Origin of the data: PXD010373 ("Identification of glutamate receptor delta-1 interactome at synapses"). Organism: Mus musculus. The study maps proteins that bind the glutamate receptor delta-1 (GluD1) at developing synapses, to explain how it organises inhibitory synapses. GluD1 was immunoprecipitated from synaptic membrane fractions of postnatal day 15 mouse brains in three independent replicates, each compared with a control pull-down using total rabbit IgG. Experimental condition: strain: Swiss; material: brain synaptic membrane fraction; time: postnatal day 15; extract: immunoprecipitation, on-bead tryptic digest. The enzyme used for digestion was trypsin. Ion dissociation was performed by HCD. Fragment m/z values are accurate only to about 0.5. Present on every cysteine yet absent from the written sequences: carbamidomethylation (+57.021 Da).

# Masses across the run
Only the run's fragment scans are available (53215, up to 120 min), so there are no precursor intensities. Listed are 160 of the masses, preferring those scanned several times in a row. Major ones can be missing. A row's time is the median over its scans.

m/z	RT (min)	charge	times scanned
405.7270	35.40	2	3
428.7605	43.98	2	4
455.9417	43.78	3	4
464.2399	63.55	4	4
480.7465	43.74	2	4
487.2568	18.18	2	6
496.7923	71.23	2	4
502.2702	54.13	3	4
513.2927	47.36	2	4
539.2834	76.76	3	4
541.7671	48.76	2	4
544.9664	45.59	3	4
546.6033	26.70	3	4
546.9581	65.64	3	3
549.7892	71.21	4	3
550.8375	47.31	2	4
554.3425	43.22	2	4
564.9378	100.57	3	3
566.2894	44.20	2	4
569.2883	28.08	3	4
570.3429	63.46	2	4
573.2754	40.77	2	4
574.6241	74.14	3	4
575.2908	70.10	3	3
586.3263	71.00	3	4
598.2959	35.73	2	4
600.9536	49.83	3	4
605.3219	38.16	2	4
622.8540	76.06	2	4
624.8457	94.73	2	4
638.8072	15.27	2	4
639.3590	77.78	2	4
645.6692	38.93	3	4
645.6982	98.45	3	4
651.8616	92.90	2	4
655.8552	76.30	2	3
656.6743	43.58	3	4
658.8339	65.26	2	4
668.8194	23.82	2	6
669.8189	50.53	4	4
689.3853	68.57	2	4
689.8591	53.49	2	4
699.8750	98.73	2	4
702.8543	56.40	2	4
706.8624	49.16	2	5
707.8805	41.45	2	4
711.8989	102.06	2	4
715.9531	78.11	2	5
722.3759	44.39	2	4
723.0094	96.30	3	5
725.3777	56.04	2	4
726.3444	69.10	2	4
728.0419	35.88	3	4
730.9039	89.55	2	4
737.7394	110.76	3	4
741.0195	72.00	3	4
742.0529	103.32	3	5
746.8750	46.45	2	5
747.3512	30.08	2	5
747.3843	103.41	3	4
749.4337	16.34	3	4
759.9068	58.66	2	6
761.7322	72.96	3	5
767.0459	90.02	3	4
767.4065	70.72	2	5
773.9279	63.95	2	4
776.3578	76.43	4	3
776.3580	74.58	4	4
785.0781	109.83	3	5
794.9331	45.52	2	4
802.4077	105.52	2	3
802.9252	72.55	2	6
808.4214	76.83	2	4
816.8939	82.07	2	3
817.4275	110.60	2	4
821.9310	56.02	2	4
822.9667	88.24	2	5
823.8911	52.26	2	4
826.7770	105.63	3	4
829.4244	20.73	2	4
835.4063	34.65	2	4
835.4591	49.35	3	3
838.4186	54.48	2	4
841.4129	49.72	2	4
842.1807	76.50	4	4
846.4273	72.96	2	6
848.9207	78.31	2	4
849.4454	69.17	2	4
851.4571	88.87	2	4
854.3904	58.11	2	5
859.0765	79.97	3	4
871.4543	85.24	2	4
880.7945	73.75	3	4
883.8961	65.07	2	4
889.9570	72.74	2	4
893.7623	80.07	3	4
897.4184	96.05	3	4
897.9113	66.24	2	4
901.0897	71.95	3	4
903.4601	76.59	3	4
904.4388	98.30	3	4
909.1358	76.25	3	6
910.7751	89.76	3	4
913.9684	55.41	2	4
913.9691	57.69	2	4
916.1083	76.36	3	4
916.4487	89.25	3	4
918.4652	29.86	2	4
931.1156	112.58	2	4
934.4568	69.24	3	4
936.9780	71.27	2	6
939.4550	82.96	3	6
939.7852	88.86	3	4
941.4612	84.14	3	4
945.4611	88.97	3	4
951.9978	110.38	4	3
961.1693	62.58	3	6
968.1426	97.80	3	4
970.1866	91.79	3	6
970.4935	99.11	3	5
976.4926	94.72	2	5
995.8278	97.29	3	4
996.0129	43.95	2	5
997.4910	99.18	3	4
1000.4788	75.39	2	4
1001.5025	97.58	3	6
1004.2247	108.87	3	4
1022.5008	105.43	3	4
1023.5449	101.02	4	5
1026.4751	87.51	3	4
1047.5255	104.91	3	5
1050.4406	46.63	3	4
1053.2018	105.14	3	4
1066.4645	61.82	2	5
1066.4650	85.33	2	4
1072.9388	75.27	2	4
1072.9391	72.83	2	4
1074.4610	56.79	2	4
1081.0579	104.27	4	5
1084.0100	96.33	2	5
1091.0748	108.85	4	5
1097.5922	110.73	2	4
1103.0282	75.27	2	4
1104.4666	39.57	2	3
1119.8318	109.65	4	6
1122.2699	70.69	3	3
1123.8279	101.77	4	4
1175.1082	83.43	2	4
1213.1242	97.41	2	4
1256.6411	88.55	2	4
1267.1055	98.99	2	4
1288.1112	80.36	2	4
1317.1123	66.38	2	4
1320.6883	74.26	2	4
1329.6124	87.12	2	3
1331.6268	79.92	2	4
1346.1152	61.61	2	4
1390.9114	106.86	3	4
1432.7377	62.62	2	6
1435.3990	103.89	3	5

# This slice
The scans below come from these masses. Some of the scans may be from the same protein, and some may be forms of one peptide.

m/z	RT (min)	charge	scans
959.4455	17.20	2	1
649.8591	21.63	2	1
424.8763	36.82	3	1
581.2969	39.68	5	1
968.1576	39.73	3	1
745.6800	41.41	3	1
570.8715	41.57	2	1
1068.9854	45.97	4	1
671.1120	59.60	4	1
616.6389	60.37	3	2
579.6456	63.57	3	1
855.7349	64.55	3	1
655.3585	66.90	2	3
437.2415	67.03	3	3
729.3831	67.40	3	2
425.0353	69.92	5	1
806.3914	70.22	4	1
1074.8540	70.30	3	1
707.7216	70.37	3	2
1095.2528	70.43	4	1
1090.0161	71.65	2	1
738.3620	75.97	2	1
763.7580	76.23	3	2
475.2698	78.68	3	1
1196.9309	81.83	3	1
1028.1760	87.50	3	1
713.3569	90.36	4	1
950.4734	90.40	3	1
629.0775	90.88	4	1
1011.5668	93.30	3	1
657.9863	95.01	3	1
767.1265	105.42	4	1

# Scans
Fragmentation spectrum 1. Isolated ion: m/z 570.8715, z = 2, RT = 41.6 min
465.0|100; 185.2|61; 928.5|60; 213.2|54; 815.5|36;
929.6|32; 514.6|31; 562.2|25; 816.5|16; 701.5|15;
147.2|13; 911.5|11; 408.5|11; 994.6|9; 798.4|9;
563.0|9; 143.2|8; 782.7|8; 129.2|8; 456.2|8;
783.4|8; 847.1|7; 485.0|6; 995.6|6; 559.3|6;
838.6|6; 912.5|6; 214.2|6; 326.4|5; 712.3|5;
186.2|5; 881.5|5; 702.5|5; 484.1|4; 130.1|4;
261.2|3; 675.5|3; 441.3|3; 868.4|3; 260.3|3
Proposed peptide: VILKPKSLDK [highly likely]
What each peak is: y1 147.2, y7 815.5, y7^2 408.5, y8 928.5, y8^2 465.0, b2 213.2, b3 326.4, b9 994.6, y1-H2O 129.2, y7-NH3 798.4, y8-NH3 911.5, a2 185.2, y7 M+1 816.5, y8-NH3 M+1 912.5, y8 M+1 929.6, b9 M+1 995.6

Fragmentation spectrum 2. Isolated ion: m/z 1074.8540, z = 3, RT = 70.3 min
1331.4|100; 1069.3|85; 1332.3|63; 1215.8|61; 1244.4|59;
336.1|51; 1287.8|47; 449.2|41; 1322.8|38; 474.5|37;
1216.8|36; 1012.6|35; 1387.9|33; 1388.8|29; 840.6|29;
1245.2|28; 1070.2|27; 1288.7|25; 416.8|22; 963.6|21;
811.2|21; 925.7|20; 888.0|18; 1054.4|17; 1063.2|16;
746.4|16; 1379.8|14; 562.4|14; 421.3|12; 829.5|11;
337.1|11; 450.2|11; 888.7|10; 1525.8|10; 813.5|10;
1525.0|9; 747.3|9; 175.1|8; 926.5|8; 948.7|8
Proposed peptide: GMFLISSGPPEMYEVHAASRDDRTTWIR [highly likely]
What each peak is: y1 175.1, y6^2 416.8, y17^2 1054.4, y18^3 746.4, y20^2 1215.8, y21^2 1244.4, y22^2 1287.8, y23^2 1331.4, y23^3 888.0, y24^2 1387.9, y24^3 925.7, y25^3 963.6, y26^3 1012.6, b3 336.1, b4 449.2, b5 562.4, b27^2 1525.0, a4 421.3, y3 or y7^2 474.5, b15-H2O^2 or y20^3 811.2, precursor-H2O^3 1069.3, b4 M+1 450.2

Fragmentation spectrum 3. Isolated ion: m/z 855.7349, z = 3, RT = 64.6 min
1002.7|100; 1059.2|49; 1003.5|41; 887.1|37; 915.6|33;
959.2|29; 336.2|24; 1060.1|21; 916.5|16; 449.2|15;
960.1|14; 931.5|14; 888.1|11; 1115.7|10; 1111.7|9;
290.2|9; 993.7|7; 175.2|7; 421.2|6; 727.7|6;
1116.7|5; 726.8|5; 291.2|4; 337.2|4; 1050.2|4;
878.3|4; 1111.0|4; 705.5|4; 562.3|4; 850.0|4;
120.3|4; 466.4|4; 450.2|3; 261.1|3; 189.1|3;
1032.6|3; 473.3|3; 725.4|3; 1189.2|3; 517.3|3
Relative to scan 2, this peptide measures about 657.36 Da lighter. The peaks in common include scan 2's b3, b4, b5 and y1. Moved by the same mass, divided by the ion's charge: that scan's y17^2 to 725.4 (y12^2 here), y20^2 to 887.1 (y15^2 here), y21^2 to 915.6 (y16^2 here), y22^2 to 959.2 (y17^2 here), y23^2 to 1002.7 (y18^2 here).
Proposed peptide: GMFLISSGPPEMYEVHAASRDDR [almost certain]
What each peak is: y1 175.2, y2 290.2, y12^2 725.4, y15^2 887.1, y16^2 915.6, y17^2 959.2, y18^2 1002.7, y19^2 1059.2, y20^2 1115.7, y21^2 1189.2, b2 189.1, b3 336.2, b4 449.2, b5 562.3, y18-H2O^2 993.7, y19-H2O^2 1050.2, a4 421.2, precursor-H2O^3 850.0, b4 M+1 450.2

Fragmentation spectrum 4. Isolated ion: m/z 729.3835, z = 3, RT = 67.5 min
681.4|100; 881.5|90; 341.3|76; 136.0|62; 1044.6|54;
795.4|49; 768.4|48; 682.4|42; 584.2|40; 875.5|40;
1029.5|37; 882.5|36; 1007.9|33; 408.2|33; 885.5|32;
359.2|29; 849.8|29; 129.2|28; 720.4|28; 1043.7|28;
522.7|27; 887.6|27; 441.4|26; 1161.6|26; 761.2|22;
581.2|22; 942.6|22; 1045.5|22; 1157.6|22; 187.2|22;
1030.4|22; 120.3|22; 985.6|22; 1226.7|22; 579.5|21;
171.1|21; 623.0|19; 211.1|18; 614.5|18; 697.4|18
Proposed peptide: RSLPAGDALYLSFNPPQPSR [almost certain]
What each peak is: y3 359.2, y5 584.2, y6 681.4, y7 795.4, y8 942.6, y9 1029.5, b7 697.4, b8 768.4, b9 881.5, b9^2 441.4, b10 1044.6, b10^2 522.7, b11 1157.6, b11^2 579.5, b12^2 623.0, b12-H2O 1226.7, a1 129.2, immonium Y 136.0, y6 M+1 682.4, b9 M+1 882.5, y9 M+1 1030.4, b10 M+1 1045.5

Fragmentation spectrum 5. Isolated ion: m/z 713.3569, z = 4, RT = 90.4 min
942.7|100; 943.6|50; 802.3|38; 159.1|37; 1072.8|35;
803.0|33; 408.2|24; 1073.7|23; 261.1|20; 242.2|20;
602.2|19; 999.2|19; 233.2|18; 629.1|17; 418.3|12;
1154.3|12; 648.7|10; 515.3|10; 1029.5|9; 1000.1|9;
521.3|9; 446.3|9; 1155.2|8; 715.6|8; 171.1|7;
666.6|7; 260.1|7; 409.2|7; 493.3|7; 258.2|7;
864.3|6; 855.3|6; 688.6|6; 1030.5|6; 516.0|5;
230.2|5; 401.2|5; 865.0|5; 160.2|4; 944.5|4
Proposed peptide: STAWPYFLPMLNRQDPFTVHMAAR as its M+1 isotope [highly likely]
What each peak is: y9 1029.5, y16^2 942.7, y16^3 629.1, y17^2 999.2, y17^3 666.6, y18^2 1072.8, y19^2 1154.3, y20^3 802.3, y21^3 864.3, b3 260.1, b4 446.3, b2-H2O 171.1, b3-H2O 242.2, a4 or b7-H2O^2 418.3, immonium W 159.1, y9 M+1 1030.5

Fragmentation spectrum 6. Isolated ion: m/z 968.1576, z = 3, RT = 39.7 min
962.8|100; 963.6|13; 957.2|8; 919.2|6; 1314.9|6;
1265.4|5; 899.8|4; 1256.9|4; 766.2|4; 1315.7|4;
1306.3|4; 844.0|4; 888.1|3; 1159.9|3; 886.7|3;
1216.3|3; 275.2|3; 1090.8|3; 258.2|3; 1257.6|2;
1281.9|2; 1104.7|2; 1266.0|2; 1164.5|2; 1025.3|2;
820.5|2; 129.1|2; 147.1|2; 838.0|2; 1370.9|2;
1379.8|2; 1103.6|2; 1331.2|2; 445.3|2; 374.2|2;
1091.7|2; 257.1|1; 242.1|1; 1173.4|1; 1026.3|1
Proposed peptide: QLVMNHMHHEDQQVRYNALLAVQK [almost certain]
What each peak is: y1 147.1, y2 275.2, y4 445.3, y13^2 766.2, y17^2 1025.3, y18^2 1090.8, y20^2 1216.3, y21^2 1281.9, b2 242.1, b21^2 1265.4, b21^3 844.0, b22^2 1314.9, y1-H2O 129.1, y2-NH3 258.2

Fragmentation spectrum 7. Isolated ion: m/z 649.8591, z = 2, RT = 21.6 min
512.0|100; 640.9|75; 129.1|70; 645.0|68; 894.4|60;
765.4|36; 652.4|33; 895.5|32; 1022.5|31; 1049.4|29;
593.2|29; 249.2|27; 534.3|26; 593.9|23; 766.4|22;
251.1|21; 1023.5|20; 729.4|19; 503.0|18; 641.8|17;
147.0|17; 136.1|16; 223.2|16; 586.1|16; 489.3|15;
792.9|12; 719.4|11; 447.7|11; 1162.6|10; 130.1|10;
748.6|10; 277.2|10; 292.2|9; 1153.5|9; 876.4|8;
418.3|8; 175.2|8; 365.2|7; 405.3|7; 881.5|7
Proposed peptide: LYKELYARDK [almost certain]
What each peak is: y1 147.0, y3 418.3, y4 489.3, y5 652.4, y6 765.4, y7 894.4, y7^2 447.7, y8 1022.5, y8^2 512.0, y9^2 593.2, b2 277.2, b3 405.3, b4 534.3, b7 881.5, y1-H2O 129.1, y7-H2O 876.4, a2 249.2, precursor-H2O^2 640.9, immonium Y 136.1, y6 M+1 766.4, y7 M+1 895.5, y8 M+1 1023.5

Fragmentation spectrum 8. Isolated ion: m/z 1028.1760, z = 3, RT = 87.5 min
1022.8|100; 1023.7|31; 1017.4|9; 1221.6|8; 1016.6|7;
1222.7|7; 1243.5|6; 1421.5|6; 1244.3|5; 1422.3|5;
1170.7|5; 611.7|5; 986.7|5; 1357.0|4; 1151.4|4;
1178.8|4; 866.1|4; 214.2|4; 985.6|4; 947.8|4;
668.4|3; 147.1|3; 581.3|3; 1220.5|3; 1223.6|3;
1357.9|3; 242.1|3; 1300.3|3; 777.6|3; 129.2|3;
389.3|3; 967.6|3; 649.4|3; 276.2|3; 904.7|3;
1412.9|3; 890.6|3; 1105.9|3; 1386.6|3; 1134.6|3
Proposed peptide: QLENLEQQKYDDEDISEDIKFLLEK [almost certain]
What each peak is: y1 147.1, y2 276.2, y3 389.3, y5 649.4, y6 777.6, y7 890.6, y9 1134.6, y10 1221.6, y16^2 986.7, y19^2 1178.8, y22^2 1357.0, y23^2 1421.5, y24^3 985.6, b2 242.1, y1-H2O 129.2, b5-NH3 581.3, a2 214.2, y10 M+1 1222.7

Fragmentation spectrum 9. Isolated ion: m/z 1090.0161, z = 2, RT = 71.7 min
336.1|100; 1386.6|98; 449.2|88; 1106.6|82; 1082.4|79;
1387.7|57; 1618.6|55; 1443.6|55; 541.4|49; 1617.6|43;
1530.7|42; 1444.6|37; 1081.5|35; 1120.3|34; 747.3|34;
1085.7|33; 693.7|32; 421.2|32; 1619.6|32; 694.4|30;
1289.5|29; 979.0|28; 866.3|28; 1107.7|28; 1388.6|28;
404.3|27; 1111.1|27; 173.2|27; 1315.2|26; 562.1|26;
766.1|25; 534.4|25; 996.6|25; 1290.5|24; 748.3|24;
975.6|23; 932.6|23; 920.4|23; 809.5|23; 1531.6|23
Against scan 3, this peptide measures about 386.17 Da lighter. Recurring here: scan 3's b3, b4 and b5. Moved by the same mass, divided by the ion's charge: scan 3's y15^2 to 693.7 (y12^2 here), y17^2 to 766.1 (y14^2 here), y18^2 to 809.5 (y15^2 here), y19^2 to 866.3 (y16^2 here).
Proposed peptide: GMFLISSGPPEMYEVHAASR [almost certain]
What each peak is: y4 404.3, y5 541.4, y8 932.6, y11 1289.5, y12 1386.6, y12^2 693.7, y13 1443.6, y14 1530.7, y14^2 766.1, y15 1617.6, y15^2 809.5, y16^2 866.3, b3 336.1, b4 449.2, b5 562.1, a4 421.2, a5 534.4, y11 M+1 1290.5, y12 M+1 1387.7, y13 M+1 1444.6, y14 M+1 1531.6

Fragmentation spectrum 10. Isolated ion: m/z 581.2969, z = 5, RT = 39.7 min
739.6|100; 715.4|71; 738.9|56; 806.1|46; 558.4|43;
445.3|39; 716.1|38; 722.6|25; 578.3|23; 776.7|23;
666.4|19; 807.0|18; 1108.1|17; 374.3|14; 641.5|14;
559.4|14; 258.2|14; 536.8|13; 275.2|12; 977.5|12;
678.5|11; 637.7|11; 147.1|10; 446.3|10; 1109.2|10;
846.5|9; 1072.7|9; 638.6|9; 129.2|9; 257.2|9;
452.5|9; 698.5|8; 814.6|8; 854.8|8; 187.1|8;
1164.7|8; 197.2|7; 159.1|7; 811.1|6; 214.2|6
The same neutral mass as scan 6, at another charge and at about the same time. Shared peaks include scan 6's y1, y2 and y4.
Proposed peptide: QLVMNHMHHEDQQVRYNALLAVQK [highly likely]
What each peak is: y1 147.1, y2 275.2, y3 374.3, y4 445.3, y5 558.4, y20^3 811.1, y21^3 854.8, y1-H2O 129.2, y2-H2O 257.2, y2-NH3 258.2, b13-H2O^2 806.1, a2 214.2, y4 M+1 446.3, y5 M+1 559.4

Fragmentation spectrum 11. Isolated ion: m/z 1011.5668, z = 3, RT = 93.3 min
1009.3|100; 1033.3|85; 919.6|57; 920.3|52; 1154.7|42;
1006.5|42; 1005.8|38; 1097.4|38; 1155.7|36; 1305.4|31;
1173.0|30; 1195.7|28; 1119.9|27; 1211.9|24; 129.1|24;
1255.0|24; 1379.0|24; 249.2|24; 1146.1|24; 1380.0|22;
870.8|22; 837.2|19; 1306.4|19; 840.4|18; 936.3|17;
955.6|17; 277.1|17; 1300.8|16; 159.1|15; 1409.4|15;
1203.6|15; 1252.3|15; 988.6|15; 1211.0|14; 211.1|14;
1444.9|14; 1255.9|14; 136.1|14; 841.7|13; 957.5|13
Proposed peptide: YIFTSLDKPSVVSLQNLIVRDIANQAK [highly likely]
What each peak is: y19^2 1033.3, y20^2 1097.4, y21^2 1154.7, y22^2 1211.0, y23^2 1255.0, y23^3 837.2, y24^2 1305.4, y24^3 870.8, y25^2 1379.0, y25^3 919.6, b2 277.1, b7 840.4, y1-H2O 129.1, a2 249.2, y21-NH3^2 or y21-H2O^2 1146.1, precursor-H2O^3 1005.8, immonium Y 136.1

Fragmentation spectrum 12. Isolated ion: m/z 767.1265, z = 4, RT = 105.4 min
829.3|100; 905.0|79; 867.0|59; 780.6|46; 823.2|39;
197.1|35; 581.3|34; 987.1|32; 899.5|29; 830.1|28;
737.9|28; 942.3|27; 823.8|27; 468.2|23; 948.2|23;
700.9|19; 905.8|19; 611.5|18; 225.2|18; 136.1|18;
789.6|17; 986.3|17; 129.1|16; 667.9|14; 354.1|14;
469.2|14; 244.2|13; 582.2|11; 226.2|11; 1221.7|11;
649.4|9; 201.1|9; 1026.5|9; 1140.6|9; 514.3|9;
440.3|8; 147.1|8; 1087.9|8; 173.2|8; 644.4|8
Compared with scan 8, this peptide measures about 17.03 Da lighter. Shared peaks include scan 8's y1, y5 and y10. Shifted by that mass: scan 8's b2 to 225.2.
Proposed peptide: (-17.03)-QLENLEQQKYDDEDISEDIKFLLEK [almost certain]
What each peak is: y1 147.1, y5 649.4, y10 1221.7, y10^2 611.5, y11^2 667.9, y17^3 700.9, y20^3 829.3, b2 225.2, b3 354.1, b4 468.2, b5 581.3, y1-H2O 129.1, a2 197.1, y15^2 or y22^3 905.0, immonium Y 136.1, b5 M+1 582.2

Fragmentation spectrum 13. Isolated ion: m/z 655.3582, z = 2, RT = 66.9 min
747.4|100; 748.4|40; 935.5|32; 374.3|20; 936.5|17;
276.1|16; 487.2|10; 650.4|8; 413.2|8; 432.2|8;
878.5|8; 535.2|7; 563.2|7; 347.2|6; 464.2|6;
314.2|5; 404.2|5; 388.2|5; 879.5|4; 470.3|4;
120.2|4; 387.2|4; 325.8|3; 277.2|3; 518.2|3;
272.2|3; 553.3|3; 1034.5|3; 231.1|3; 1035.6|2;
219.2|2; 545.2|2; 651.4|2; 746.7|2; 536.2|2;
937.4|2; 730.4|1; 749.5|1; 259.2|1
Proposed peptide: AGFVGMPPPALPR [almost certain]
What each peak is: y2 272.2, y5 553.3, y6 650.4, y6^2 325.8, y7 747.4, y7^2 374.3, y8 878.5, y9 935.5, y10 1034.5, b3 276.1, b5 432.2, b6 563.2, y7-NH3 730.4, b6-H2O 545.2, a4 347.2, a5 404.2, y6 M+1 651.4, y7 M+1 748.4, y8 M+1 879.5, y9 M+1 936.5, y10 M+1 1035.6

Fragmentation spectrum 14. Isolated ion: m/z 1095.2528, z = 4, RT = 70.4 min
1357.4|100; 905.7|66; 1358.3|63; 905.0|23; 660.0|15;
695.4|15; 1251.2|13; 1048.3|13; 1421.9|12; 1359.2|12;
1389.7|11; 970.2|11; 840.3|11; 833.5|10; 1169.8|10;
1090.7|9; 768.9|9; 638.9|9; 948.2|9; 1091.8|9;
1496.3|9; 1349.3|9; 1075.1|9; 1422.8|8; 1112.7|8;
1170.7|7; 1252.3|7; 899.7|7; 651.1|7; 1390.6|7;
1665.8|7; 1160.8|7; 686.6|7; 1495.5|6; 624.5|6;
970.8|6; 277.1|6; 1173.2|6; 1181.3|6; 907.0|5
Proposed peptide: LSSDLTRETDEAAFEPDYNESDSESNVSVKEEEAVASISK [about even]
What each peak is: y20^2 1048.3, y21^2 1112.7, y22^2 1169.8, y23^2 1251.2, y25^2 1357.4, y26^2 1421.9, y26^3 948.2, y27^2 1495.5, b11^2 624.5, b12^2 660.0, b13 1389.7, b13^2 695.4, b14^2 768.9, b15 1665.8, b15^2 833.5, y22-H2O^2 1160.8, b13 M+1 1390.6

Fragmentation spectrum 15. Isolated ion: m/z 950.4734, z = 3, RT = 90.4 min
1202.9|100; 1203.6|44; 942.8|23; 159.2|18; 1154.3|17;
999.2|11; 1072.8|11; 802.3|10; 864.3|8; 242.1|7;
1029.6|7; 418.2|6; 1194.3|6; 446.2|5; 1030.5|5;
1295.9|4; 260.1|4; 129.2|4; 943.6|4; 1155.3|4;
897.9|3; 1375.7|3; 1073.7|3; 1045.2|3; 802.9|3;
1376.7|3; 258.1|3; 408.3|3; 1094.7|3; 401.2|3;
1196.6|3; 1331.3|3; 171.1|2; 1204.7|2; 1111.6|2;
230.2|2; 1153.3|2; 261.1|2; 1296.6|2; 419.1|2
Proposed peptide: STAWPYFLPMLNRQDPFTVHMAAR [highly likely]
What each peak is: y9 1029.6, y16^2 942.8, y17^2 999.2, y18^2 1072.8, y19^2 1154.3, y20^2 1202.9, y20^3 802.3, y21^2 1295.9, y21^3 864.3, y22^2 1331.3, b3 260.1, b4 446.2, b2-H2O 171.1, b3-H2O 242.1, immonium W 159.2, y9 M+1 1030.5

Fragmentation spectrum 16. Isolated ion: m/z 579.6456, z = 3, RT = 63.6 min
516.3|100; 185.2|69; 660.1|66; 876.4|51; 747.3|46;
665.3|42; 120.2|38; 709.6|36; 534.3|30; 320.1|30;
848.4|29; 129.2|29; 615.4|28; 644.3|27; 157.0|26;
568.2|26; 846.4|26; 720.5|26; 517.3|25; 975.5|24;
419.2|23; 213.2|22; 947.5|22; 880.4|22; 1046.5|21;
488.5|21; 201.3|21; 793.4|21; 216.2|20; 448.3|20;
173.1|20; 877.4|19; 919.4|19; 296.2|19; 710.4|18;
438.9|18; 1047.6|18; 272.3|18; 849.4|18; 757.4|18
Proposed peptide: DGFVALSKAPDNYIVK [highly likely]
What each peak is: y7 848.4, y8 919.4, y10^2 568.2, y12^2 660.1, y13^2 709.6, b2 173.1, b3 320.1, b4 419.2, y1-H2O 129.2, y11-H2O^2 615.4, immonium F 120.2, y7 M+1 849.4

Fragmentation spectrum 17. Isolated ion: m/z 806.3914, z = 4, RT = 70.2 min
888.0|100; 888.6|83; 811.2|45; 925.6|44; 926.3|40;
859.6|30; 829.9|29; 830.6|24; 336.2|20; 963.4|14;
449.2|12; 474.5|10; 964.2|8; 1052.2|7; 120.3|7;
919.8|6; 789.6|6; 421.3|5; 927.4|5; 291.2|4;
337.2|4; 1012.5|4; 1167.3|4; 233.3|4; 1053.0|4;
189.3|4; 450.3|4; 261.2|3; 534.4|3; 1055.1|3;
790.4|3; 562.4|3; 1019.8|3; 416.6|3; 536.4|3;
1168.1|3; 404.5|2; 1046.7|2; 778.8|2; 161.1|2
The same neutral mass as scan 2, in a different charge state and at about the same time. The peaks in common include that scan's b3, b4, b5, y23^3, y24^3, y25^3 and y26^3.
Proposed peptide: GMFLISSGPPEMYEVHAASRDDRTTWIR [highly likely]
What each peak is: y19^2 1167.3, y21^3 829.9, y23^3 888.0, y24^3 925.6, y25^3 963.4, y26^3 1012.5, b2 189.3, b3 336.2, b4 449.2, b5 562.4, b16^2 888.6, a2 161.1, a4 421.3, a5 534.4, y3 or y7^2 474.5, immonium F 120.3, b4 M+1 450.3

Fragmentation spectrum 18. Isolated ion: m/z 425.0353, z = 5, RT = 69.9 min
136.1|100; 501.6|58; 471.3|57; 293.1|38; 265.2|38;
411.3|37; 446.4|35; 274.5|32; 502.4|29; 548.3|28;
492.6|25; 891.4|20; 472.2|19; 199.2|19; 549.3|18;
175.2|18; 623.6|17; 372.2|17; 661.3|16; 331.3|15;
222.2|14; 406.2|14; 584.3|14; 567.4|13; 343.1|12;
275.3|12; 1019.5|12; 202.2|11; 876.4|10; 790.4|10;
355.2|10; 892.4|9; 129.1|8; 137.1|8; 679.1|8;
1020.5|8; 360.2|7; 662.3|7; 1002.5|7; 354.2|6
Proposed peptide: KQDVIYELIQTELHHVR [almost certain]
What each peak is: y1 175.2, y3 411.3, y4 548.3, y5 661.3, y5^2 331.3, y6 790.4, y7 891.4, y7^2 446.4, y8 1019.5, y10^2 623.6, b2^2 129.1, b3 372.2, b4 471.3, b5 584.3, b5^2 293.1, b7 876.4, y8-NH3 1002.5, y11-H2O^2 679.1, b3-H2O 354.2, b3-NH3 355.2, immonium Y 136.1, b4 M+1 472.2, y5 M+1 662.3, y7 M+1 892.4, y8 M+1 1020.5

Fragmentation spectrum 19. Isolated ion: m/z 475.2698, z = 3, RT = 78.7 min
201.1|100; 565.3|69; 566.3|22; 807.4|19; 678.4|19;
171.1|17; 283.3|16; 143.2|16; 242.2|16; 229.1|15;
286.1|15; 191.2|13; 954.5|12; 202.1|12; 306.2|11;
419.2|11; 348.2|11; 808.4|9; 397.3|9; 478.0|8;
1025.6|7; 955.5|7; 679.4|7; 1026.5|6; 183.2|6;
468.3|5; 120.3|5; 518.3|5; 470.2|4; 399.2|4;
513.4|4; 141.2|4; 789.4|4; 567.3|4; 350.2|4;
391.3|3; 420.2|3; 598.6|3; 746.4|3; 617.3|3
Proposed peptide: DLGLAFEIPAHIK [almost certain]
What each peak is: y3 397.3, y4 468.3, y5 565.3, y5^2 283.3, y6 678.4, y7 807.4, y8 954.5, y8^2 478.0, y9 1025.6, y9^2 513.4, y11^2 598.6, b2 229.1, b3 286.1, b4 399.2, b5 470.2, b6 617.3, b7 746.4, y2-H2O 242.2, y7-H2O 789.4, a2 201.1, y5 M+1 566.3, y6 M+1 679.4, y7 M+1 808.4, y8 M+1 955.5, y9 M+1 1026.5

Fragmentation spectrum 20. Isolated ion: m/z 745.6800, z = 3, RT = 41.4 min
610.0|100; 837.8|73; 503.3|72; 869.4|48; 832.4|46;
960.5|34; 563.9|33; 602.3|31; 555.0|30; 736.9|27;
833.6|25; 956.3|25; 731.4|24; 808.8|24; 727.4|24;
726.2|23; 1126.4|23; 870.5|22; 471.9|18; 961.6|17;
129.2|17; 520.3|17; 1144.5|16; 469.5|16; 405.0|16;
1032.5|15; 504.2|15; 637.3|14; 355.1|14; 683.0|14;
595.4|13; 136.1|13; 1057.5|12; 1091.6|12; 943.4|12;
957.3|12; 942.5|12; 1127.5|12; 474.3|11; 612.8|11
Proposed peptide: HTIENMTETSMQTEVPATSK [almost certain]
What each peak is: y5 503.3, y6 602.3, y7 731.4, y8 832.4, y9 960.5, y10 1091.6, b5 595.4, b6 726.2, b8 956.3, b9 1057.5, b10 1144.5, y1-H2O 129.2, y9-NH3 943.4, b10-H2O^2 563.9, b14-NH3^2 or b14-H2O^2 808.8, y17^2 or y9-H2O 942.5, y5 M+1 504.2, y8 M+1 833.6, b8 M+1 957.3, y9 M+1 961.6

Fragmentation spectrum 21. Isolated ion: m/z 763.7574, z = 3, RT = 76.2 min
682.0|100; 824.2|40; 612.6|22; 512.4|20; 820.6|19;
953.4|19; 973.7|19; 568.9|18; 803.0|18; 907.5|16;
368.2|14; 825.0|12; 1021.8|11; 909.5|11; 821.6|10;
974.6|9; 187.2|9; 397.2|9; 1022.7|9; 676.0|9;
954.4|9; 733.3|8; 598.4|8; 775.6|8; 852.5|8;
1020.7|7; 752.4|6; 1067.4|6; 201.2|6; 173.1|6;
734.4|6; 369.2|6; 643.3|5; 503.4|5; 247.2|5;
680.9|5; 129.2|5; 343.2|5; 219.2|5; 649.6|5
Proposed peptide: VFPPAMPPPPTHLSPALAPVPR [highly likely]
What each peak is: y8 820.6, y9 907.5, y10 1020.7, y16^2 824.2, y19^2 973.7, y19^3 649.6, y20^3 682.0, b2 247.2, b5 512.4, b6 643.3, a2 219.2, y8 M+1 821.6

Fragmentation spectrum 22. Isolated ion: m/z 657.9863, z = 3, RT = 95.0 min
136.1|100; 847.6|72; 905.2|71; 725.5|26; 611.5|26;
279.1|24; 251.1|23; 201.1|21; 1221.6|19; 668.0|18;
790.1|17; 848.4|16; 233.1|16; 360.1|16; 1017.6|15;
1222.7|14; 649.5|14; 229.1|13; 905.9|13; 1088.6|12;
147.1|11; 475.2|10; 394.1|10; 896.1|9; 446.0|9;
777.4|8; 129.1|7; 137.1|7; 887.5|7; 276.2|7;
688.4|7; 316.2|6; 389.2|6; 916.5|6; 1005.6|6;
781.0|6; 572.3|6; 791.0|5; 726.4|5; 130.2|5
Compared with scan 8, this peptide measures about 1110.57 Da lighter. Shared peaks include that scan's y1, y2, y3, y5, y6 and y10.
Proposed peptide: YDDEDISEDIKFLLEK [almost certain]
What each peak is: y1 147.1, y2 276.2, y3 389.2, y5 649.5, y6 777.4, y8 1005.6, y10 1221.6, y10^2 611.5, y11^2 668.0, y12^2 725.5, y13^2 790.1, y14^2 847.6, y15^2 905.2, b2 279.1, b3 394.1, y1-H2O 129.1, y13-H2O^2 781.0, y15-H2O^2 896.1, b8-H2O^2 475.2, a2 251.1, y7^2 or y11^3 446.0, immonium Y 136.1, y10 M+1 1222.7

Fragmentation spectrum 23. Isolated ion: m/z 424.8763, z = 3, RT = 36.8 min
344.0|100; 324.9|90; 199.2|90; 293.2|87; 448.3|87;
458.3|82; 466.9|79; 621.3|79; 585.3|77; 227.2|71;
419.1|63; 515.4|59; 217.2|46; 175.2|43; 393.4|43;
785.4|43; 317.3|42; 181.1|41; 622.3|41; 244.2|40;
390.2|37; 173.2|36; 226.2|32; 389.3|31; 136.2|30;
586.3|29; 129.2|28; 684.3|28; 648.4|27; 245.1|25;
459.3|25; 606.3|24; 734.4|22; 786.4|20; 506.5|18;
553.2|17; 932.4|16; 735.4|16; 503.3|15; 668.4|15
Proposed peptide: QDPFTVHMAAR [almost certain]
What each peak is: y1 175.2, y3 317.3, y4 448.3, y5 585.3, y5^2 293.2, y6 684.3, y7 785.4, y7^2 393.4, y8 932.4, y8^2 466.9, y9^2 515.4, b2 244.2, y9-H2O^2 506.5, precursor-H2O^3 419.1, y5 M+1 586.3, y7 M+1 786.4

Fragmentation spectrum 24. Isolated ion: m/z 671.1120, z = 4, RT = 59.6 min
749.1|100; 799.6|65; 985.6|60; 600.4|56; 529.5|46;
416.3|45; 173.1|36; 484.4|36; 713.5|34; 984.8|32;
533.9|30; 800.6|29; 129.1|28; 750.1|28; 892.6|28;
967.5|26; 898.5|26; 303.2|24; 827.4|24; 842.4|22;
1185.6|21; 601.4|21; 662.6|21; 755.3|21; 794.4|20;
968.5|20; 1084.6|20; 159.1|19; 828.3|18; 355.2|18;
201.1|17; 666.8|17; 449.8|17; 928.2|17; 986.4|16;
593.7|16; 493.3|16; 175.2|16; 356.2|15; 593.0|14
Proposed peptide: DGEAGRAAVASVTPEKQATELALLQR [almost certain]
What each peak is: y1 175.2, y2 303.2, y3 416.3, y4 529.5, y5 600.4, y6 713.5, y7 842.4, y13^2 749.1, y14^2 799.6, y16^2 892.6, y17^2 928.2, b2 173.1, b9 827.4, b10 898.5, b10^2 449.8, b11^2 493.3, b12 1084.6, b13 1185.6, b13^2 593.7, b20^2 984.8, b4-H2O 355.2, b11-H2O 967.5, precursor-H2O^4 666.8, y5 M+1 601.4

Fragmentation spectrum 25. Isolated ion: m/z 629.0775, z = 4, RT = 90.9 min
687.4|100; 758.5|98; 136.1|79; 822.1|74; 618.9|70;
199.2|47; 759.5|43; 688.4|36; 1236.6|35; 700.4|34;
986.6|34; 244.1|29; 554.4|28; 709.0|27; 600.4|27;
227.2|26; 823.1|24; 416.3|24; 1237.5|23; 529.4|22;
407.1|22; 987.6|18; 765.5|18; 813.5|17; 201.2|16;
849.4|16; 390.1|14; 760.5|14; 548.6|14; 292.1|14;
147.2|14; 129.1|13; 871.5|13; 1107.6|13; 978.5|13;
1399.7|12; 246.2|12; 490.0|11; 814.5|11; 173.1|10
Proposed peptide: ILQNSHGVEEEYQDLASALGLVK [almost certain]
What each peak is: y1 147.2, y2 246.2, y4 416.3, y5 529.4, y6 600.4, y7 687.4, y8 758.5, y9 871.5, y10 986.6, b2 227.2, b8 849.4, b9 978.5, b9^2 490.0, b10 1107.6, b10^2 554.4, b11 1236.6, b11^2 618.9, b12 1399.7, b12^2 700.4, b14^2 822.1, y1-H2O 129.1, a2 199.2, immonium Y 136.1, y7 M+1 688.4, y8 M+1 759.5, y10 M+1 987.6, b11 M+1 1237.5

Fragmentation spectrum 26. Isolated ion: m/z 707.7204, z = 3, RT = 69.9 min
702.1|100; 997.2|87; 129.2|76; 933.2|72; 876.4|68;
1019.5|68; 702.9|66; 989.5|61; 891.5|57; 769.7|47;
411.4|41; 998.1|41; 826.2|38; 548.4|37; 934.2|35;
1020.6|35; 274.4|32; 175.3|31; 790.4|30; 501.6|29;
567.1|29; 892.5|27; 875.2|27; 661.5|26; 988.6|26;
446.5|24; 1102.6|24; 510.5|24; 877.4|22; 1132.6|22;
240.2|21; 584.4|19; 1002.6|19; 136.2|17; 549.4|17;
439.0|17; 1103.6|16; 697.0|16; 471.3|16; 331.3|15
The same neutral mass as scan 18, in a different charge state and at about the same time. Shared peaks include that scan's y3, y4, y5, y5^2, y6, y7, y7^2 and y8.
Proposed peptide: KQDVIYELIQTELHHVR [almost certain]
What each peak is: y1 175.3, y2 274.4, y3 411.4, y4 548.4, y5 661.5, y5^2 331.3, y6 790.4, y7 891.5, y7^2 446.5, y8 1019.5, y8^2 510.5, y9 1132.6, y9^2 567.1, y12^2 769.7, y13^2 826.2, y15^2 933.2, y16^2 997.2, b2^2 129.2, b4 471.3, b5 584.4, b7 876.4, b7^2 439.0, b8 989.5, b9 1102.6, y8-NH3 1002.6, b2-NH3 240.2, precursor-H2O^3 702.1, immonium Y 136.2, y4 M+1 549.4, b7 M+1 877.4, y7 M+1 892.5, y8 M+1 1020.6, b9 M+1 1103.6

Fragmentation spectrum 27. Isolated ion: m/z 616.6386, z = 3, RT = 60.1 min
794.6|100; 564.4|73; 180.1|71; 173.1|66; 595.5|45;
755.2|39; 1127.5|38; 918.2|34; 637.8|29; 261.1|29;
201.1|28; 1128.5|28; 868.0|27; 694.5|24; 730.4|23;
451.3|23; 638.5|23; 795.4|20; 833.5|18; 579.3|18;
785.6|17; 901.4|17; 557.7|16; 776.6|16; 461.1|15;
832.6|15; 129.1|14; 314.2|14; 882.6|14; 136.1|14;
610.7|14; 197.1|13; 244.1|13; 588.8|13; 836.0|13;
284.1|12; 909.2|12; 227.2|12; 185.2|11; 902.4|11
Proposed peptide: LM(+15.99)EALFPEGPERWEK [highly likely]
What each peak is: y7 901.4, y7^2 451.3, y9 1127.5, y9^2 564.4, y10^2 637.8, y11^2 694.5, y13^2 794.6, y14^2 868.0, y14^3 579.3, b2 261.1, b4 461.1, y1-H2O 129.1, y13-H2O^2 785.6, precursor-H2O^3 610.7, y7 M+1 902.4, y9 M+1 1128.5

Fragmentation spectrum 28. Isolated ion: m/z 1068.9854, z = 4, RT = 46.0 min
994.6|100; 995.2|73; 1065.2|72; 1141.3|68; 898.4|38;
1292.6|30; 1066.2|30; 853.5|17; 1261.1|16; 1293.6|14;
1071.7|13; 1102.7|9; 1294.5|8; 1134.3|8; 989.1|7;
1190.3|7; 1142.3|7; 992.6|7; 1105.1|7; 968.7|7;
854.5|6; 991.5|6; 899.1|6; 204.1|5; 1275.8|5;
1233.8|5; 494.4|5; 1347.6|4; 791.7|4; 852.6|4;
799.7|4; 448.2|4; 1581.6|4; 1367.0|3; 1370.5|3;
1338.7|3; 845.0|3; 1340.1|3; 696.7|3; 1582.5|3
Proposed peptide: SLHRPFDDREAQELGSPEDRLQDSSDPDTGSEEEVSSR [highly likely]
What each peak is: y4 448.2, y12 1292.6, y20^2 1105.1, y30^3 1102.7, y31^3 1141.3, b4 494.4, b7 853.5, b26^3 994.6, y25^3 or b23^3 898.4, b7 M+1 854.5, y12 M+1 1293.6

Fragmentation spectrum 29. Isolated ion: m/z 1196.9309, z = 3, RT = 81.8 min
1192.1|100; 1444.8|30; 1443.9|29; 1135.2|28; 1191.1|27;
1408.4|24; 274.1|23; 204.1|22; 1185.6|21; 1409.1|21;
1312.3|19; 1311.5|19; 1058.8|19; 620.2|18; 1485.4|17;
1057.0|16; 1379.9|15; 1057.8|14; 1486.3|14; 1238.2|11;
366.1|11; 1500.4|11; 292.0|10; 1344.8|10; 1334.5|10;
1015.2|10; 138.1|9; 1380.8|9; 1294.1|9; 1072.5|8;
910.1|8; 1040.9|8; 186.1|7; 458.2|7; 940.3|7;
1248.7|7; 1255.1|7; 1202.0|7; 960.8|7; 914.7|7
Proposed peptide: SVSTTNIAGHFNDESPLGLRQILSQSTDSLNMR [highly likely]
What each peak is: y5 620.2, y16^2 910.1, y18^2 1015.2, y19^2 1058.8, y23^2 1311.5, y24^2 1379.9, y25^2 1408.4, y26^2 1443.9, y27^2 1500.4, y29^3 1072.5, y31^3 1135.2, b3 274.1, b13 1344.8, b28^2 1485.4, b5-H2O 458.2, precursor-H2O^3 1191.1

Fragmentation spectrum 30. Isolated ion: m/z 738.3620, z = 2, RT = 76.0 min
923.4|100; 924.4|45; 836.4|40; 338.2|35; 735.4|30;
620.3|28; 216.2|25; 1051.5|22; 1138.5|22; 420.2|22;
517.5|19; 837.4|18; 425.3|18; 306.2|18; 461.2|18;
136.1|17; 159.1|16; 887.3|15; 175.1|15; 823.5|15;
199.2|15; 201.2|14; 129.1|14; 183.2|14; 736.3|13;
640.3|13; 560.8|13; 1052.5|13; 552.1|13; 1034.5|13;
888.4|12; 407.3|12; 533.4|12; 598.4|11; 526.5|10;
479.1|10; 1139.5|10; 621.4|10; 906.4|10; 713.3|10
Proposed peptide: (-17.03)-QILSQSTDSLNMR [almost certain]
What each peak is: y1 175.1, y2 306.2, y3 420.2, y4 533.4, y5 620.3, y6 735.4, y7 836.4, y8 923.4, y9 1051.5, y9^2 526.5, y10 1138.5, b3 338.2, b4 425.3, b6 640.3, y8-NH3 906.4, y9-NH3 1034.5, y9-H2O^2 517.5, b4-H2O 407.3, y5 M+1 621.4, y6 M+1 736.3, y7 M+1 837.4, y8 M+1 924.4, y9 M+1 1052.5, y10 M+1 1139.5

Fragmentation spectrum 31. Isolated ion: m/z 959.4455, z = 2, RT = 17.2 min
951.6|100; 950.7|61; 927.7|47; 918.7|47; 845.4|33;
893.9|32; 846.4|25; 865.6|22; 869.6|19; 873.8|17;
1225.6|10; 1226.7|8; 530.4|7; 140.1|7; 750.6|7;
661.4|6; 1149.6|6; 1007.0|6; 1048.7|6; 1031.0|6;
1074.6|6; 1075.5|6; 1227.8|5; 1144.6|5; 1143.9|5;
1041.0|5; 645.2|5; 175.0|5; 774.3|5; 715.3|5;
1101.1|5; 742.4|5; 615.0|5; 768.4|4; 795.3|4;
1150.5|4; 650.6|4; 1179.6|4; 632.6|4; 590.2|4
Proposed peptide: QLVM(+15.99)NHMHHEDQQVR [highly likely] or QLVMNHM(+15.99)HHEDQQVR [less likely]
Same sequence; the site is what is uncertain.
What each peak is, assuming the first: y1 175.0, y4 530.4, y6 774.3, y8 1048.7, y9 1179.6, b9 1144.6, precursor-H2O^2 950.7

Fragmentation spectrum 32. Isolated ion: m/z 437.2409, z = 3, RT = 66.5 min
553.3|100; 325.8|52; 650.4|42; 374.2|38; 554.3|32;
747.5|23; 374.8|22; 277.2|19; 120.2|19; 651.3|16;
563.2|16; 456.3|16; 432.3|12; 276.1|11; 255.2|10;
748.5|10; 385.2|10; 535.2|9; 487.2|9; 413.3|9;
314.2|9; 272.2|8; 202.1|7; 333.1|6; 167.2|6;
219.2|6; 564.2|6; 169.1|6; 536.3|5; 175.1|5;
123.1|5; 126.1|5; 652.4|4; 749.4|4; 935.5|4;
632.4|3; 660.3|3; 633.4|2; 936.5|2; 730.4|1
Same neutral mass as scan 13, in a different charge state and at about the same time. Shared peaks include scan 13's b6, y2, y5, y6, y6^2, y7, y7^2 and y9.
Proposed peptide: AGFVGMPPPALPR [almost certain]
What each peak is: y1 175.1, y2 272.2, y3 385.2, y4 456.3, y5 553.3, y5^2 277.2, y6 650.4, y6^2 325.8, y7 747.5, y7^2 374.2, y9 935.5, b3 276.1, b5 432.3, b6 563.2, b7 660.3, y2-NH3 255.2, a6 or y5-H2O 535.2, immonium F 120.2, y5 M+1 554.3, b6 M+1 564.2, y6 M+1 651.3, y7 M+1 748.5, y9 M+1 936.5

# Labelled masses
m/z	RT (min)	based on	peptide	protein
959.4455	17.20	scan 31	QLVM(+15.99)NHMHHEDQQVR (site uncertain)	Atp6v1h
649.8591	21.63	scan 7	LYKELYARDK	Arhgef2
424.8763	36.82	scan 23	QDPFTVHMAAR	Atp6v1h
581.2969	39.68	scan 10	QLVMNHMHHEDQQVRYNALLAVQK	Atp6v1h
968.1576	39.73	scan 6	QLVMNHMHHEDQQVRYNALLAVQK	Atp6v1h
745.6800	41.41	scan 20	HTIENMTETSMQTEVPATSK	Cobll1
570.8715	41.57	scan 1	VILKPKSLDK	Cobll1
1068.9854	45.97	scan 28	SLHRPFDDREAQELGSPEDRLQDSSDPDTGSEEEVSSR	Arhgef2
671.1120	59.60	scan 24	DGEAGRAAVASVTPEKQATELALLQR	Arhgef2
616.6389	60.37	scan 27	LM(+15.99)EALFPEGPERWEK	Arhgef2
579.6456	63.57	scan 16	DGFVALSKAPDNYIVK	Ddx1
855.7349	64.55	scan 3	GMFLISSGPPEMYEVHAASRDDR	Arhgef2
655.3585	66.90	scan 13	AGFVGMPPPALPR	Arhgef2
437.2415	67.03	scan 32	AGFVGMPPPALPR	Arhgef2
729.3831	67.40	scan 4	RSLPAGDALYLSFNPPQPSR	Arhgef2
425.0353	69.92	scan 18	KQDVIYELIQTELHHVR	Arhgef2
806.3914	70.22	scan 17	GMFLISSGPPEMYEVHAASRDDRTTWIR	Arhgef2
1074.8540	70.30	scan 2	GMFLISSGPPEMYEVHAASRDDRTTWIR	Arhgef2
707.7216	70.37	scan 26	KQDVIYELIQTELHHVR	Arhgef2
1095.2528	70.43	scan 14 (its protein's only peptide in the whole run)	LSSDLTRETDEAAFEPDYNESDSESNVSVKEEEAVASISK (uncertain)	Rbbp6, if the peptide is right (rests on one peptide)
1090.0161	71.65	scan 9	GMFLISSGPPEMYEVHAASR	Arhgef2
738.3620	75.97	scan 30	(-17.03)-QILSQSTDSLNMR	Arhgef2
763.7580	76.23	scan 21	VFPPAMPPPPTHLSPALAPVPR	Trim9
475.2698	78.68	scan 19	DLGLAFEIPAHIK	Ddx1
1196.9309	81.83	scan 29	SVSTTNIAGHFNDESPLGLRQILSQSTDSLNMR	Arhgef2
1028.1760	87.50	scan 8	QLENLEQQKYDDEDISEDIKFLLEK	Atp6v1h
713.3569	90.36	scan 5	STAWPYFLPMLNRQDPFTVHMAAR as its M+1 isotope	Atp6v1h
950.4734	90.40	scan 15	STAWPYFLPMLNRQDPFTVHMAAR	Atp6v1h
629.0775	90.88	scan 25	ILQNSHGVEEEYQDLASALGLVK	Arhgef2
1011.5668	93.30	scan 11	YIFTSLDKPSVVSLQNLIVRDIANQAK	Arhgef2
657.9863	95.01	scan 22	YDDEDISEDIKFLLEK	Atp6v1h
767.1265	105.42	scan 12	(-17.03)-QLENLEQQKYDDEDISEDIKFLLEK	Atp6v1h

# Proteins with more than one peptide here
- Scans 1 and 20: 2 peptides of Cordon-bleu protein-like 1 (Cobll1, Q3UMF0). These scans cover residues 170-179 and 851-870 of its 1273 residues.
- Scans 2, 3, 4, 7, 9, 11, 13, 17, 18, 24, 25, 26, 27, 28, 29, 30 and 32: 14 peptides of Rho guanine nucleotide exchange factor 2 (Arhgef2, Q60875). These scans cover residues 149-181, 237-253, 352-361, 402-424, 511-565, 627-639, 761-775, 783-808, 884-903 and 916-953 of its 985 residues.
- Scans 5, 6, 8, 10, 12, 15, 22, 23 and 31: 6 peptides of V-type proton ATPase subunit H (Atp6v1h, Q8BVE3). These scans cover residues 120-143, 317-341 and 435-458 of its 483 residues.
- Scans 16 and 19: 2 peptides of ATP-dependent RNA helicase DDX1 (Ddx1, Q91VR5). These scans cover residues 211-223 and 253-268 of its 740 residues.